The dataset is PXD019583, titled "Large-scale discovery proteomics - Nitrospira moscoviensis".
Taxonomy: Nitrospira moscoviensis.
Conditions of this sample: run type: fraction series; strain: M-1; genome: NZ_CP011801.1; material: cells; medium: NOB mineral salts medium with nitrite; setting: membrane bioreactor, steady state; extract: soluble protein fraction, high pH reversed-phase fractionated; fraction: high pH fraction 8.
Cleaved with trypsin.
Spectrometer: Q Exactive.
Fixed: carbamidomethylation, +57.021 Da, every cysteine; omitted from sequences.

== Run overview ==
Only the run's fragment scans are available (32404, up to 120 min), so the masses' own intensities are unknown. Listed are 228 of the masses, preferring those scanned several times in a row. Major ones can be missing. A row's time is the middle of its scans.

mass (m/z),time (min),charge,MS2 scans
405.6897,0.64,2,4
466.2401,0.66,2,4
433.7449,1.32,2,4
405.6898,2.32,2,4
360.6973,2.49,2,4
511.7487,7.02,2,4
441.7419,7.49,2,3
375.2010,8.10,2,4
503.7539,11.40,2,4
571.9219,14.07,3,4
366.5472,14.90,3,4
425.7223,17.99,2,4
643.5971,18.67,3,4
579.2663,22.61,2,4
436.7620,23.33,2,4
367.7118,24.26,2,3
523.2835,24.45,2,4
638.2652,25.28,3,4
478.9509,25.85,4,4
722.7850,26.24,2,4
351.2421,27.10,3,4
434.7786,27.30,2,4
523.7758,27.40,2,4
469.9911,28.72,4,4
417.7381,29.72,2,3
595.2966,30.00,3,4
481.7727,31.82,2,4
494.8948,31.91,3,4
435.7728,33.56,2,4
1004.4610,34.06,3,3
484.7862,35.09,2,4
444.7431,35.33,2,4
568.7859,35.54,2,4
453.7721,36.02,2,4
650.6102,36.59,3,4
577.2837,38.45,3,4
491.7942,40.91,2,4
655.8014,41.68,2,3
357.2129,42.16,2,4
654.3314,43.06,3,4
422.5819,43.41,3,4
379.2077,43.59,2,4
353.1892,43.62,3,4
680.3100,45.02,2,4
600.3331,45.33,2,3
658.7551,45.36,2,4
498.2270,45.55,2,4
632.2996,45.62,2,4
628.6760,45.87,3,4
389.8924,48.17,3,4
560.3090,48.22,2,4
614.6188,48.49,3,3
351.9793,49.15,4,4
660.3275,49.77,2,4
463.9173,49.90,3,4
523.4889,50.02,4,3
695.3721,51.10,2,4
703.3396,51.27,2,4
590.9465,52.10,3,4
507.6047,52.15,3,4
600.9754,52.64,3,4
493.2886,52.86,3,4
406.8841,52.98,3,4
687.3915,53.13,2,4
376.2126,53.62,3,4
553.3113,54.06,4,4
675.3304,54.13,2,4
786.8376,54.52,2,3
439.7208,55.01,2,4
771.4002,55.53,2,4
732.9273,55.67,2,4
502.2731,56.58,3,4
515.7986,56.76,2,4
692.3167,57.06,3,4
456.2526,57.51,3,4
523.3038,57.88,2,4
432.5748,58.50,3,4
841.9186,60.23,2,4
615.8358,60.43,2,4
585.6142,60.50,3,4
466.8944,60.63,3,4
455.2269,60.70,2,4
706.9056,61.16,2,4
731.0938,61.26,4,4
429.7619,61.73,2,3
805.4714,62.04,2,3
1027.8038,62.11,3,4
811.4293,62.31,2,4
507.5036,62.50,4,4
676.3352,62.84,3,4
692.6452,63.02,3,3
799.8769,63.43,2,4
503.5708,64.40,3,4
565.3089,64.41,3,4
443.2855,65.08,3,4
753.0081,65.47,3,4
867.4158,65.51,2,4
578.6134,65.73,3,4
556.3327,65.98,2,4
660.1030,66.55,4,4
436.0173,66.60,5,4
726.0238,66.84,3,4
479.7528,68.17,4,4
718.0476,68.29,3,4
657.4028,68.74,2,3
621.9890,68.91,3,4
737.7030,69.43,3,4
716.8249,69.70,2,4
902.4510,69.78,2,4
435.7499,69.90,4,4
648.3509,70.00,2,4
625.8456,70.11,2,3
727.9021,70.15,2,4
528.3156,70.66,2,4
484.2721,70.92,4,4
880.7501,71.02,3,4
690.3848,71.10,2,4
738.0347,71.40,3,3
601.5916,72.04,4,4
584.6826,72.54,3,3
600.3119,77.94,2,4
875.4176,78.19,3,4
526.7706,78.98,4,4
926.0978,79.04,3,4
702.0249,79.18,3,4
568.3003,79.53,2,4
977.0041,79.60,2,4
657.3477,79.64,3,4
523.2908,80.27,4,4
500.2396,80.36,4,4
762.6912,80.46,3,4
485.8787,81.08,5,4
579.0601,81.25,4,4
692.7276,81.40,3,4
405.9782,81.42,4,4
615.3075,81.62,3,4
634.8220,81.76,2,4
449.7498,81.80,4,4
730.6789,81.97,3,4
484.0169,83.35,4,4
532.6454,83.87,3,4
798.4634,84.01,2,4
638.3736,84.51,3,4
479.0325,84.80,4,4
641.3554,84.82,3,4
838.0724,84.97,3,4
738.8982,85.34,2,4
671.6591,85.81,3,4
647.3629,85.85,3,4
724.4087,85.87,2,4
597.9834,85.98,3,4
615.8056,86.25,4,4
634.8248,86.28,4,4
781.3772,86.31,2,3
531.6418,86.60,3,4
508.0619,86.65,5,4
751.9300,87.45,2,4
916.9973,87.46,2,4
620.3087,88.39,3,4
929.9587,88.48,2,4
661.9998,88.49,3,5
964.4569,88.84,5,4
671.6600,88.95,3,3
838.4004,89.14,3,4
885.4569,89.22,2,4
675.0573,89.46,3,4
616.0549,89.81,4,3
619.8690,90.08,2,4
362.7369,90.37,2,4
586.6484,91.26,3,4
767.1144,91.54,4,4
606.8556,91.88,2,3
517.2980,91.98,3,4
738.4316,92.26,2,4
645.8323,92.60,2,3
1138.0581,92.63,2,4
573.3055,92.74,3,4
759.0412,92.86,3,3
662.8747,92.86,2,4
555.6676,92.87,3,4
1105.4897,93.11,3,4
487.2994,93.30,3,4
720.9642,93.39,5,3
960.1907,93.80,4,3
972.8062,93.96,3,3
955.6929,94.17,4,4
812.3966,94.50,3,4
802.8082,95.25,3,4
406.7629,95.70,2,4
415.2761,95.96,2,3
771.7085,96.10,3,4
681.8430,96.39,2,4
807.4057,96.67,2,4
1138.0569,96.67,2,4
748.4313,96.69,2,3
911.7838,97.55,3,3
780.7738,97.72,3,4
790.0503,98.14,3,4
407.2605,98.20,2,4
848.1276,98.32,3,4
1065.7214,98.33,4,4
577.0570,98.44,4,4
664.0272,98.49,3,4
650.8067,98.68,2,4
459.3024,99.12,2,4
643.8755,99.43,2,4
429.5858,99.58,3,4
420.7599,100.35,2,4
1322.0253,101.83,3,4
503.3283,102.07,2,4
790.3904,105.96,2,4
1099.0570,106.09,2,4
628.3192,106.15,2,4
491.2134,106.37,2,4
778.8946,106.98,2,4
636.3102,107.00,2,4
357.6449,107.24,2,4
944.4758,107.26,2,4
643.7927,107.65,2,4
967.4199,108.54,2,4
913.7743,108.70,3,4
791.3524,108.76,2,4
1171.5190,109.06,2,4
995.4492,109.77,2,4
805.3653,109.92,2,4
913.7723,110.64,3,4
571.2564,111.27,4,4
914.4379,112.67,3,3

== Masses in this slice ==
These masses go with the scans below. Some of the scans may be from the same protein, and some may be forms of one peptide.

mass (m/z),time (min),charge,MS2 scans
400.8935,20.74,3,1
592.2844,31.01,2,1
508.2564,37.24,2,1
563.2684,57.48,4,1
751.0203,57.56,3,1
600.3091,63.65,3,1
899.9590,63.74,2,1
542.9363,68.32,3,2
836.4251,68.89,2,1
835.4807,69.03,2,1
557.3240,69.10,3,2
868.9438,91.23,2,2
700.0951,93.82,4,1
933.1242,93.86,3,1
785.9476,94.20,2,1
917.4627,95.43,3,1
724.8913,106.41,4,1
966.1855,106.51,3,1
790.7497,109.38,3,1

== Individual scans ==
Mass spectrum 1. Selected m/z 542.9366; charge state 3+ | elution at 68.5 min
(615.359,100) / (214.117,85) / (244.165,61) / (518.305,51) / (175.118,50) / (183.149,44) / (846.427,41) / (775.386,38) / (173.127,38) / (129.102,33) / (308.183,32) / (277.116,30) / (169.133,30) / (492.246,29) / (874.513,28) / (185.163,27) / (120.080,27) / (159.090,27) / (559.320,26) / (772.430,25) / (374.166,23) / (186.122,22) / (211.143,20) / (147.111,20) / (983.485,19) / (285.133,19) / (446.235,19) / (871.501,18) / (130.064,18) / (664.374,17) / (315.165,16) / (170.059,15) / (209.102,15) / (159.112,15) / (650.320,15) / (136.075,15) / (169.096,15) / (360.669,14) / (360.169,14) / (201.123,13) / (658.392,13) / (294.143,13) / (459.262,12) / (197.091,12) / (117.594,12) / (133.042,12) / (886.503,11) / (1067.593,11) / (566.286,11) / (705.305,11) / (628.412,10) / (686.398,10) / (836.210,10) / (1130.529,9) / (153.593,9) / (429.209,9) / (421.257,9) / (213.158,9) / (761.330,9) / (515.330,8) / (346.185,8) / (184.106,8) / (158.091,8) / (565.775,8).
Hits:
- NPVWFHACPPFVR, probability 98%
From: 1-deoxy-D-xylulose-5-phosphate synthase (dxs, A0A0K2G973)
Fragment assignments: y1 = 175.118 | y3 = 421.257 | y4 = 518.305 | y5 = 615.359 | y5^2+ = 308.183 | y6 = 775.386 | y7 = 846.427 | y8 = 983.485 | y8^2+ = 492.246 | y9^2+ = 565.775 | y1-NH3 = 158.091 | b3-NH3 = 294.143 | a2 = 184.106 | imm F = 120.080 | imm C(cam) = 133.042 | imm W = 159.090

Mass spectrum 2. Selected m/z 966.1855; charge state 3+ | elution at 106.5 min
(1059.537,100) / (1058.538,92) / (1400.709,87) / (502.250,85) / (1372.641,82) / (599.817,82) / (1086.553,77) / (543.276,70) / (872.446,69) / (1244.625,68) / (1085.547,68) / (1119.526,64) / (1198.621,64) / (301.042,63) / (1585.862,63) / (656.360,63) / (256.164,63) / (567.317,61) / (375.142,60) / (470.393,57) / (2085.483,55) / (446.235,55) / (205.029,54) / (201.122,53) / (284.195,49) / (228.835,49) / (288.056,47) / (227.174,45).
Hits:
- GELVKDGTDVAIIAIGVSVWQAVQAAER selected as M+1, probability 90%
From: 1-deoxy-D-xylulose-5-phosphate synthase (dxs, A0A0K2G973)
Fragment assignments: y4 = 446.235 | y8 = 872.446 | y9 = 1058.538 | y11 = 1244.625 | y13 = 1400.709 | b11 = 1085.547 | b11^2+ = 543.276 | b12 = 1198.621 | b12^2+ = 599.817 | b13^2+ = 656.360 | internal-VAI = 284.195 | y9 M+1 = 1059.537 | b11 M+1 = 1086.553

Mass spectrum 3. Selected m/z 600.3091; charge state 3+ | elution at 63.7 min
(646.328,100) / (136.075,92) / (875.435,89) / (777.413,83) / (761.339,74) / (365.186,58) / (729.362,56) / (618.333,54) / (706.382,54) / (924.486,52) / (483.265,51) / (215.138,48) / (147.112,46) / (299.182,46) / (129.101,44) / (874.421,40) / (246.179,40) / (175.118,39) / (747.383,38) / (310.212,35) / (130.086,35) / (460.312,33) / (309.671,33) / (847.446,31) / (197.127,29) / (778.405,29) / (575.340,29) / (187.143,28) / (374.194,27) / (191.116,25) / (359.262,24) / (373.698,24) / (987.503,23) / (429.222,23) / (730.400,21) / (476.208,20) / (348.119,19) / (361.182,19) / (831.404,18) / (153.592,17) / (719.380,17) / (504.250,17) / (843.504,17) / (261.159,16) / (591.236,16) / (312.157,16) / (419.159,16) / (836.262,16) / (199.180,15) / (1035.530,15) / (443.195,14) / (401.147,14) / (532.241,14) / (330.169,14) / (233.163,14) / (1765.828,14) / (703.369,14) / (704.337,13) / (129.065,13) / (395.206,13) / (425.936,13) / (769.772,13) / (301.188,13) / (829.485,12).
Hits:
- AARPSYTQFAMDTLVK, probability 99%
From: 1-deoxy-D-xylulose-5-phosphate synthase (dxs, A0A0K2G973)
Fragment assignments: y1 = 147.112 | y2 = 246.179 | y3 = 359.262 | y4 = 460.312 | y5 = 575.340 | y6 = 706.382 | y7 = 777.413 | y8 = 924.486 | b3 = 299.182 | b5 = 483.265 | b6 = 646.328 | b7 = 747.383 | b7^2+ = 374.194 | b8 = 875.435 | y1-H2O = 129.101 | y1-NH3 = 130.086 | y9-NH3 = 1035.530 | b7-H2O = 729.362 | b7-H2O^2+ = 365.186 | b8-H2O^2+ = 429.222 | a6 = 618.333 | a7 = 719.380 | internal-TL-CO = 187.143 | internal-TL-H2O = 197.127 | internal-TL = 215.138 | internal-MDT = 348.119 | internal-AMDT = 419.159 | imm Y = 136.075

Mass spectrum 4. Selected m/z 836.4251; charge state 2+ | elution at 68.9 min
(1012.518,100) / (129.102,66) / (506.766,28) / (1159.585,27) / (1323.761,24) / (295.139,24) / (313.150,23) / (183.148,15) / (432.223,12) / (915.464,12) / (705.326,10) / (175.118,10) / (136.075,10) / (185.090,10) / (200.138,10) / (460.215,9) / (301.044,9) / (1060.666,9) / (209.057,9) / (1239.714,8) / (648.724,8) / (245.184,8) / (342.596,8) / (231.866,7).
Hits:
- LSPSQFPPLCQEIR, probability 90%
From: 1-deoxy-D-xylulose-5-phosphate synthase (dxs, A0A0K2G973)
Fragment assignments: y1 = 175.118 | y5 = 705.326 | y7 = 915.464 | y8 = 1012.518 | y8^2+ = 506.766 | y9 = 1159.585 | internal-SP = 185.090 | internal-PSQ-H2O = 295.139 | internal-PSQ = 313.150 | internal-PSQF = 460.215

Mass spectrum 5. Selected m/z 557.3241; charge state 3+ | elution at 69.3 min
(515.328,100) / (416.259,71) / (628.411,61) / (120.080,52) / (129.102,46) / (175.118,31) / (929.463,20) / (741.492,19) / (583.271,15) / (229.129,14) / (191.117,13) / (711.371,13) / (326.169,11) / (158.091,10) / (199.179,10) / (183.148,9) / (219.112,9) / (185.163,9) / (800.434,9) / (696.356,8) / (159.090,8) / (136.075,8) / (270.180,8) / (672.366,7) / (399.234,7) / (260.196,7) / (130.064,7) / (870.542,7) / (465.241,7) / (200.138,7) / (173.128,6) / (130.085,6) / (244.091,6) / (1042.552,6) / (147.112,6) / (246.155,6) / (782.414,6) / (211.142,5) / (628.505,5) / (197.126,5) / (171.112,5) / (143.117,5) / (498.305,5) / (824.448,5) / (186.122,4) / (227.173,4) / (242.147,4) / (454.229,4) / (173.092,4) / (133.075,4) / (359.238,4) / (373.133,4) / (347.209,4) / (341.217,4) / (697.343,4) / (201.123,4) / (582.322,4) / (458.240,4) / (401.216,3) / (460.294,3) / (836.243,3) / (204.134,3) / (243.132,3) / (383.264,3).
Hits:
- FAKPLDQELIVGLAR, probability 99%
From: 1-deoxy-D-xylulose-5-phosphate synthase (dxs, A0A0K2G973)
Fragment assignments: y1 = 175.118 | y2 = 246.155 | y3 = 359.238 | y4 = 416.259 | y5 = 515.328 | y6 = 628.411 | y7 = 741.492 | y8 = 870.542 | b2 = 219.112 | b3 = 347.209 | b6 = 672.366 | b7 = 800.434 | b8 = 929.463 | b8^2+ = 465.241 | b9 = 1042.552 | y1-NH3 = 158.091 | y2-NH3 = 229.129 | y4-NH3 = 399.234 | y5-NH3 = 498.305 | b7-H2O = 782.414 | a2 = 191.117 | internal-GL-CO = 143.117 | internal-GL = 171.112 | internal-PL-CO = 183.148 | internal-LI-CO = 199.179 | internal-AK = 200.138 | internal-PL = 211.142 | internal-LI = 227.173 | internal-GLA = 242.147 | internal-EL = 243.132 | internal-DQ = 244.091 | internal-IVG = 270.180 | internal-PLD = 326.169 | internal-VGLA = 341.217 | internal-DQE = 373.133 | internal-LIVG = 383.264 | internal-PLDQ = 454.229 | internal-PLDQE = 583.271 | internal-PLDQEL = 696.356 | imm F = 120.080

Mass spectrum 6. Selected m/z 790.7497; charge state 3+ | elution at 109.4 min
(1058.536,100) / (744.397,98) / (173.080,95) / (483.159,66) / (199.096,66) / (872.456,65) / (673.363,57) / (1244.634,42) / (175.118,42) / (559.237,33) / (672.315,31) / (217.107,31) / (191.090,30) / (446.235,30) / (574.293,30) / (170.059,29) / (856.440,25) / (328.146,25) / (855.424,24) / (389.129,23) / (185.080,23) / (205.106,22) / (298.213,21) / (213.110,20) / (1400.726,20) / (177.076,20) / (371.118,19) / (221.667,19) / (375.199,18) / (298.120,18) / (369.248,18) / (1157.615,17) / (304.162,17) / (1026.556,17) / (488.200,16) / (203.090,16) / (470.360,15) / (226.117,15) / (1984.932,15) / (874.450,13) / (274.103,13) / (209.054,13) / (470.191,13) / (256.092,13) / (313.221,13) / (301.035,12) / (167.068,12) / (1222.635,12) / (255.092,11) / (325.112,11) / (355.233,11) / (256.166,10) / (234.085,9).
Hits:
- DGTDVAIIAIGVSVWQAVQAAER selected as M+1, probability 99%
From: 1-deoxy-D-xylulose-5-phosphate synthase (dxs, A0A0K2G973)
Fragment assignments: y1 = 175.118 | y2 = 304.162 | y3 = 375.199 | y4 = 446.235 | y5 = 574.293 | y6 = 673.363 | y7 = 744.397 | y8 = 872.456 | y9 = 1058.536 | y10 = 1157.615 | y11 = 1244.634 | y13 = 1400.726 | b3 = 274.103 | b4 = 389.129 | b5 = 488.200 | b6 = 559.237 | b7 = 672.315 | b9 = 856.440 | b11 = 1026.556 | y8-NH3 = 855.424 | b3-H2O = 256.092 | b4-H2O = 371.118 | b5-H2O = 470.191 | internal-AII = 298.213 | internal-IAIG = 355.233 | internal-AIIA = 369.248

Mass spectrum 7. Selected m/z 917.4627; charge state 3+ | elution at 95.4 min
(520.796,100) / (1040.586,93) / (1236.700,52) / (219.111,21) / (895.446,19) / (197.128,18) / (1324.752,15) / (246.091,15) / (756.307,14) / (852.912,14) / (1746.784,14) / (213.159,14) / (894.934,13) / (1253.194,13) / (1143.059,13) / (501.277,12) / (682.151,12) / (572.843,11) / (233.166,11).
Hits:
- AFVCTTVSTAGGQFSPVPPVLIMQSR, probability 60%
- another sequence or form, probability 40%
From: Putative dioxygenase (NITMOv2_0063, A0A0K2G6F0), if the peptide is right
Fragment assignments: y9 = 1040.586 | y9^2+ = 520.796 | y11 = 1236.700 | b2 = 219.111 | internal-PV = 197.128 | internal-VL = 213.159

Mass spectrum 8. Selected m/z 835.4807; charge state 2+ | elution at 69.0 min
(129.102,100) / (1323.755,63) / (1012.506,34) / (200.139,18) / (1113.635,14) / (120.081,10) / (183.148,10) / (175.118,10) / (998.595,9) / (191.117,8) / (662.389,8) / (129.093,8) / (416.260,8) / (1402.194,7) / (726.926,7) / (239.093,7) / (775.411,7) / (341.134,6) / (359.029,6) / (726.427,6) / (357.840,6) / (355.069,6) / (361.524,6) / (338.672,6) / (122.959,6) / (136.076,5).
Hits:
- FAKPLDQELIVGLAR, probability 90%
From: 1-deoxy-D-xylulose-5-phosphate synthase (dxs, A0A0K2G973)
Fragment assignments: y1 = 175.118 | y4 = 416.260 | y9 = 998.595 | y12 = 1323.755 | y12^2+ = 662.389 | y13^2+ = 726.427 | a2 = 191.117 | imm F = 120.081 | y13^2+ M+1 = 726.926

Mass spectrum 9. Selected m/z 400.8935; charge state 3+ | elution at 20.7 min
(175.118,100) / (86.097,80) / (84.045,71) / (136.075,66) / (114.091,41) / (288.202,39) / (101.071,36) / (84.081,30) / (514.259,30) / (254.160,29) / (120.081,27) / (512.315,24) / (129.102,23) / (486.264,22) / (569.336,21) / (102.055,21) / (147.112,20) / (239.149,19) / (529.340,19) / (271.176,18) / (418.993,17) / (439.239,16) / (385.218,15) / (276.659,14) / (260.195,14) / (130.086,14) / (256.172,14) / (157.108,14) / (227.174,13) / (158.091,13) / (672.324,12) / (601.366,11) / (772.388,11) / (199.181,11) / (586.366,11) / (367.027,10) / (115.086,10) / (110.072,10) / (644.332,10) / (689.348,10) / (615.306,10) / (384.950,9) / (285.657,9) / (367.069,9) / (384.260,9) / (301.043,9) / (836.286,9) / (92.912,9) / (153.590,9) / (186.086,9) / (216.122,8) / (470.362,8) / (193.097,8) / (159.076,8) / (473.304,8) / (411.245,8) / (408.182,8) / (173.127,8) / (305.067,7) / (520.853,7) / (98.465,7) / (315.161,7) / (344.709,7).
Hits:
- VREETGQLLR, probability 99%
From: 1-deoxy-D-xylulose-5-phosphate synthase (dxs, A0A0K2G973)
Fragment assignments: y1 = 175.118 | y2 = 288.202 | y4 = 529.340 | y5 = 586.366 | b2 = 256.172 | b3 = 385.218 | b4 = 514.259 | b5 = 615.306 | b6 = 672.324 | y1-H2O = 157.108 | y1-NH3 = 158.091 | y2-NH3 = 271.176 | y3-NH3 = 384.260 | y4-NH3 = 512.315 | y5-NH3 = 569.336 | b2-NH3 = 239.149 | a4 = 486.264 | a6 = 644.332 | imm E-H2O = 84.045 | imm L/I = 86.097 | imm Q = 101.071 | imm E = 102.055

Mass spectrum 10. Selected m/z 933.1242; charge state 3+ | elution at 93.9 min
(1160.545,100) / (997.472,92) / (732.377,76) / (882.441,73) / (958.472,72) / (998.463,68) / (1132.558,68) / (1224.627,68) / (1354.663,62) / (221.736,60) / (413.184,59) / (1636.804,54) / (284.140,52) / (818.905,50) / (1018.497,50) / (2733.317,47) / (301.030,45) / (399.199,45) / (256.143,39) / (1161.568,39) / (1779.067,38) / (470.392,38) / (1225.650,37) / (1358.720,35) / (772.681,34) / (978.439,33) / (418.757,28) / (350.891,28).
Hits:
- RPFTVMPEMAPWEVKDYALSWSR selected as M+1, probability 90%
From: Putative dioxygenase (NITMOv2_0063, A0A0K2G6F0)
Fragment assignments: y7 = 882.441 | y8 = 997.472 | y10 = 1224.627 | y13 = 1636.804 | y13^2+ = 818.905 | b6 = 732.377 | b8 = 958.472 | b10 = 1160.545 | a10 = 1132.558

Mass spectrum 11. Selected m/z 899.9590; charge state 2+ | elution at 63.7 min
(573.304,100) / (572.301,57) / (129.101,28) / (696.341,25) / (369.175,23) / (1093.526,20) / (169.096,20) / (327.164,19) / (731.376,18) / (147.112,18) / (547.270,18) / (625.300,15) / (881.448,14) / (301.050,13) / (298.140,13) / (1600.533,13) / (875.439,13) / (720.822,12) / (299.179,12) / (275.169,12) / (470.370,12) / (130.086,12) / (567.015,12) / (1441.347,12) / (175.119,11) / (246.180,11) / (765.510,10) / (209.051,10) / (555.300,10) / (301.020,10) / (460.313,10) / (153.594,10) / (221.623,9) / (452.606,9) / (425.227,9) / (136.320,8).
The same neutral mass as scan 3, at another charge and at about the same time. Shared peaks include scan 3's b3, b8, y1, y2 and y4.
Hits:
- AARPSYTQFAMDTLVK, probability 90%
From: 1-deoxy-D-xylulose-5-phosphate synthase (dxs, A0A0K2G973)
Fragment assignments: y1 = 147.112 | y2 = 246.180 | y4 = 460.313 | b3 = 299.179 | b8 = 875.439 | b10 = 1093.526 | b10^2+ = 547.270 | b13^2+ = 720.822 | y1-H2O = 129.101 | y1-NH3 = 130.086

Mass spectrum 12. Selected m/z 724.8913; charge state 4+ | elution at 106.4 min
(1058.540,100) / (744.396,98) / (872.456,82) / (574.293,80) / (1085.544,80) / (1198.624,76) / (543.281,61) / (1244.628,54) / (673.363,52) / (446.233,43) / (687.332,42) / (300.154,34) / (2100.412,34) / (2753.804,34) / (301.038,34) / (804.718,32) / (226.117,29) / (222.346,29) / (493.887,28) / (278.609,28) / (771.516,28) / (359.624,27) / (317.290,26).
Hits:
- GELVKDGTDVAIIAIGVSVWQAVQAAER selected as M+1, probability 90%
From: 1-deoxy-D-xylulose-5-phosphate synthase (dxs, A0A0K2G973)
Fragment assignments: y4 = 446.233 | y5 = 574.293 | y6 = 673.363 | y7 = 744.396 | y8 = 872.456 | y9 = 1058.540 | y11 = 1244.628 | b3 = 300.154 | b11 = 1085.544 | b11^2+ = 543.281 | b12 = 1198.624

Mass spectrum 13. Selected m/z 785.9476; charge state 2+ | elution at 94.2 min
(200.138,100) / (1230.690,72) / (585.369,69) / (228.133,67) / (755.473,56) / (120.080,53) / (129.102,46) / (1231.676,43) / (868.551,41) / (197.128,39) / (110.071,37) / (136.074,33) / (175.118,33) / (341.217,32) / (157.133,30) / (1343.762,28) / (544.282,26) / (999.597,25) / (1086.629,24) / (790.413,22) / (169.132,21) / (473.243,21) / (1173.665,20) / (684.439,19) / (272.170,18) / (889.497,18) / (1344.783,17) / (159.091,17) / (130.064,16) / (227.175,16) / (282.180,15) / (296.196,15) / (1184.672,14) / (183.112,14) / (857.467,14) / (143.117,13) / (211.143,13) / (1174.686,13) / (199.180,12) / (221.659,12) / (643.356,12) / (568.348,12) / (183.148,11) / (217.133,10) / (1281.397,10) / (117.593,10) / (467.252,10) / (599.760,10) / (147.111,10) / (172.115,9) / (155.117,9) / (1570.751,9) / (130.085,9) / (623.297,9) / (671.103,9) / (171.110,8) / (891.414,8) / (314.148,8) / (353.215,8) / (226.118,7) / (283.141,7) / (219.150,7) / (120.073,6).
Hits:
- NLLGSSMIAVPLLSR, probability 99%
From: histidine kinase (NITMOv2_4036, A0A0K2GHJ7)
Fragment assignments: y1 = 175.118 | y5 = 585.369 | y6 = 684.439 | y7 = 755.473 | y8 = 868.551 | y9 = 999.597 | y10 = 1086.629 | y11 = 1173.665 | y12 = 1230.690 | y13 = 1343.762 | b2 = 228.133 | b3 = 341.217 | y5-NH3 = 568.348 | b5-H2O = 467.252 | a2 = 200.138 | internal-LG-CO = 143.117 | internal-VP-CO = 169.132 | internal-LG = 171.110 | internal-PL-CO = 183.148 | internal-VP = 197.128 | internal-LL-CO = 199.180 | internal-PL = 211.143 | internal-LL = 227.175

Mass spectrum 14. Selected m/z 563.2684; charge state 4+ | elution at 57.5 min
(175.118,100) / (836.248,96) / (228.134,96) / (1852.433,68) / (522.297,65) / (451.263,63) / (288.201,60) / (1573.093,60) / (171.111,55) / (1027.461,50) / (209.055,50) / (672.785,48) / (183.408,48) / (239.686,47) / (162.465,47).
Hits:
- GGLVAEDGTTHHGAFDYAYLR, probability 90%
From: 1-deoxy-D-xylulose-5-phosphate synthase (dxs, A0A0K2G973)
Fragment assignments: y1 = 175.118 | y2 = 288.201 | y3 = 451.263 | y4 = 522.297 | b3 = 228.134 | internal-GL = 171.111

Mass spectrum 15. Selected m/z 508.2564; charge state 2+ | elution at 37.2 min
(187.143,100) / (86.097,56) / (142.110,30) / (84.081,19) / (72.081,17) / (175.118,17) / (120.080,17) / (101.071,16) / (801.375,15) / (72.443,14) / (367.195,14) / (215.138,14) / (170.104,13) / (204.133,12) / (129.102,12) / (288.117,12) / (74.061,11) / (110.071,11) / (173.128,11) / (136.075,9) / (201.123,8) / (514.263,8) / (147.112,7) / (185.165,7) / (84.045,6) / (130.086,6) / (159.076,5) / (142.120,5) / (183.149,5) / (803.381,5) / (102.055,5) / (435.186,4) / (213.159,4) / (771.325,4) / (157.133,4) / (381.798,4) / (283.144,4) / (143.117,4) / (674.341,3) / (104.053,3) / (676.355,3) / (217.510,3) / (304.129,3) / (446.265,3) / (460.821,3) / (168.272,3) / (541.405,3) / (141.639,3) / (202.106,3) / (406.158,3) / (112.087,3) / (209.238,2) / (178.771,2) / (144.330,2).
Hits:
- TITGEFYGK, probability 99%
From: 1-deoxy-D-xylulose-5-phosphate synthase (dxs, A0A0K2G973)
Fragment assignments: y1 = 147.112 | y2 = 204.133 | y3 = 367.195 | y4 = 514.263 | y7 = 801.375 | b2 = 215.138 | y1-H2O = 129.102 | y1-NH3 = 130.086 | a1 = 74.061 | a2 = 187.143 | internal-TG = 159.076 | internal-TGE = 288.117 | internal-TGEF = 435.186 | imm E-H2O = 84.045 | imm K-NH3 = 84.081 | imm L/I = 86.097 | imm E = 102.055 | imm F = 120.080 | imm Y = 136.075

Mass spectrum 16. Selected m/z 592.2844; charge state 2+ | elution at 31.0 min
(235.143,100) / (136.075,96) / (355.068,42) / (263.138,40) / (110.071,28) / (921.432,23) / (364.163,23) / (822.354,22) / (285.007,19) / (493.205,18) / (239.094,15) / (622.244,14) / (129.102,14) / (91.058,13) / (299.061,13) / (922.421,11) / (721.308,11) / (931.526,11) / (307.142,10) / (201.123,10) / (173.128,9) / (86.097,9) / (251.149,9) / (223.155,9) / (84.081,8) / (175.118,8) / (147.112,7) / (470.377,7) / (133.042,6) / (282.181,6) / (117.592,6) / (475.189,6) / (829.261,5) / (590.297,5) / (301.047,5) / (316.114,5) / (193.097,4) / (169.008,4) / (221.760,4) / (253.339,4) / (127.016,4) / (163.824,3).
Hits:
- YVVTVEEGCK, probability 99%
From: 1-deoxy-D-xylulose-5-phosphate synthase (dxs, A0A0K2G973)
Fragment assignments: y1 = 147.112 | y2 = 307.142 | y3 = 364.163 | y4 = 493.205 | y5 = 622.244 | y6 = 721.308 | y7 = 822.354 | y8 = 921.432 | b2 = 263.138 | y1-H2O = 129.102 | a2 = 235.143 | internal-VT-CO = 173.128 | internal-VT = 201.123 | internal-EEG = 316.114 | imm K-NH3 = 84.081 | imm C(cam) = 133.042 | imm Y = 136.075

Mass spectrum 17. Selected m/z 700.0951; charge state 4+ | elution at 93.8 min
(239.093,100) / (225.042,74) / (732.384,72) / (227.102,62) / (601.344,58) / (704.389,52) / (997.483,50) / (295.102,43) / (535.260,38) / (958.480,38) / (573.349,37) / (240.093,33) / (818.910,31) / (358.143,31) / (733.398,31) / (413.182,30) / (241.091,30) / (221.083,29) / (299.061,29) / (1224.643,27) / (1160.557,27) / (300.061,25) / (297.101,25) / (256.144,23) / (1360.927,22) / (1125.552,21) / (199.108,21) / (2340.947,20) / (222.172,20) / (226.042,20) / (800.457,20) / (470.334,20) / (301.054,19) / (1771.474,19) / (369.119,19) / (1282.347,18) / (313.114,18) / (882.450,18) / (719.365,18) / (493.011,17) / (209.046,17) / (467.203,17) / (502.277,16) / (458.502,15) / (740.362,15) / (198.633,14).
Hits:
- RPFTVMPEMAPWEVKDYALSWSR selected as M+1, probability 90%
From: Putative dioxygenase (NITMOv2_0063, A0A0K2G6F0)
Fragment assignments: y4 = 535.260 | y7 = 882.450 | y8 = 997.483 | y10 = 1224.643 | y13^2+ = 818.910 | b4 = 502.277 | b5 = 601.344 | b6 = 732.384 | b8 = 958.480 | b10 = 1160.557 | a5 = 573.349 | a6 = 704.389 | internal-MPE = 358.143 | internal-PWE = 413.182

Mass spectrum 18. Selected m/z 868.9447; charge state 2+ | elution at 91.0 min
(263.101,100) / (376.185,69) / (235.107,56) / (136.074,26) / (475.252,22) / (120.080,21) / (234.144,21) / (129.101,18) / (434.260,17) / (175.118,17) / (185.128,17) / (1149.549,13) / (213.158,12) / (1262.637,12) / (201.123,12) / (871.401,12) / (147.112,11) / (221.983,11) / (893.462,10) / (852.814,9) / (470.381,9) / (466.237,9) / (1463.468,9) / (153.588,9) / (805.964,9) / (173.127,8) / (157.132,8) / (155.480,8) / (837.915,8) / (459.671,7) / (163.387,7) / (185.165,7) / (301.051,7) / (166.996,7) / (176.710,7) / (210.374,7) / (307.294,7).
Hits:
- DFLVILNDNQMSISK, probability 99%
From: 1-deoxy-D-xylulose-5-phosphate synthase (dxs, A0A0K2G973)
Fragment assignments: y1 = 147.112 | y2 = 234.144 | y4 = 434.260 | y10 = 1149.549 | y11 = 1262.637 | b2 = 263.101 | b3 = 376.185 | b4 = 475.252 | y1-H2O = 129.101 | a2 = 235.107 | internal-SI-CO = 173.127 | internal-LV-CO = 185.165 | internal-SI = 201.123 | internal-LV = 213.158 | imm F = 120.080

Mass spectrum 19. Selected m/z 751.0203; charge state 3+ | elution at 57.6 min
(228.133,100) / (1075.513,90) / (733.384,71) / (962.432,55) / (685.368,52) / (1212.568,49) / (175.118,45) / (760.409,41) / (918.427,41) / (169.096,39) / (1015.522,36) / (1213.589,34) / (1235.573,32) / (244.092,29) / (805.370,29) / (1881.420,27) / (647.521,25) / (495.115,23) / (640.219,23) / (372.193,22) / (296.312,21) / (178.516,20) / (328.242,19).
Hits:
- GGLVAEDGTTHHGAFDYAYLR selected as M+1, probability 90%
From: 1-deoxy-D-xylulose-5-phosphate synthase (dxs, A0A0K2G973)
Fragment assignments: y1 = 175.118 | y5 = 685.368 | y9 = 1075.513 | y10 = 1212.568 | y17^2+ = 962.432 | b3 = 228.133

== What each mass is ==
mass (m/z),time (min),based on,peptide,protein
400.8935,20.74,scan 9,VREETGQLLR,dxs
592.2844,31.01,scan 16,YVVTVEEGCK,dxs
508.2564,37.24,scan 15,TITGEFYGK,dxs
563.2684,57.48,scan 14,GGLVAEDGTTHHGAFDYAYLR,dxs
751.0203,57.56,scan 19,GGLVAEDGTTHHGAFDYAYLR selected as M+1,dxs
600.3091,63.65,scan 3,AARPSYTQFAMDTLVK,dxs
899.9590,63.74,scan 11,AARPSYTQFAMDTLVK,dxs
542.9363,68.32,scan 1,NPVWFHACPPFVR,dxs
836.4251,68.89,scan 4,LSPSQFPPLCQEIR,dxs
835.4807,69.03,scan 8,FAKPLDQELIVGLAR,dxs
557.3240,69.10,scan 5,FAKPLDQELIVGLAR,dxs
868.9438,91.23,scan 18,DFLVILNDNQMSISK,dxs
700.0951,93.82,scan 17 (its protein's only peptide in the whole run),RPFTVMPEMAPWEVKDYALSWSR selected as M+1,Putative dioxygenase (A0A0K2G6F0) (rests on one peptide)
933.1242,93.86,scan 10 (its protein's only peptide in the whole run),RPFTVMPEMAPWEVKDYALSWSR selected as M+1,Putative dioxygenase (A0A0K2G6F0) (rests on one peptide)
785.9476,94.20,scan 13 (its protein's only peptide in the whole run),NLLGSSMIAVPLLSR,histidine kinase (A0A0K2GHJ7) (rests on one peptide)
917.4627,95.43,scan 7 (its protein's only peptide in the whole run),AFVCTTVSTAGGQFSPVPPVLIMQSR (uncertain),"Putative dioxygenase (A0A0K2G6F0), if the peptide is right (rests on one peptide)"
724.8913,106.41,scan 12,GELVKDGTDVAIIAIGVSVWQAVQAAER selected as M+1,dxs
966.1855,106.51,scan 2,GELVKDGTDVAIIAIGVSVWQAVQAAER selected as M+1,dxs
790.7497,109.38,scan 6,DGTDVAIIAIGVSVWQAVQAAER selected as M+1,dxs

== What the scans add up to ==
- Scans 1, 2, 3, 4, 5, 6, 8, 9, 11, 12, 14, 15, 16, 18 and 19: 11 peptides of 1-deoxy-D-xylulose-5-phosphate synthase (dxs, A0A0K2G973). These scans cover residues 16-29, 166-180, 192-210, 291-303, 312-327, 417-437, 493-520, 535-549 and 553-562 of its 648 residues.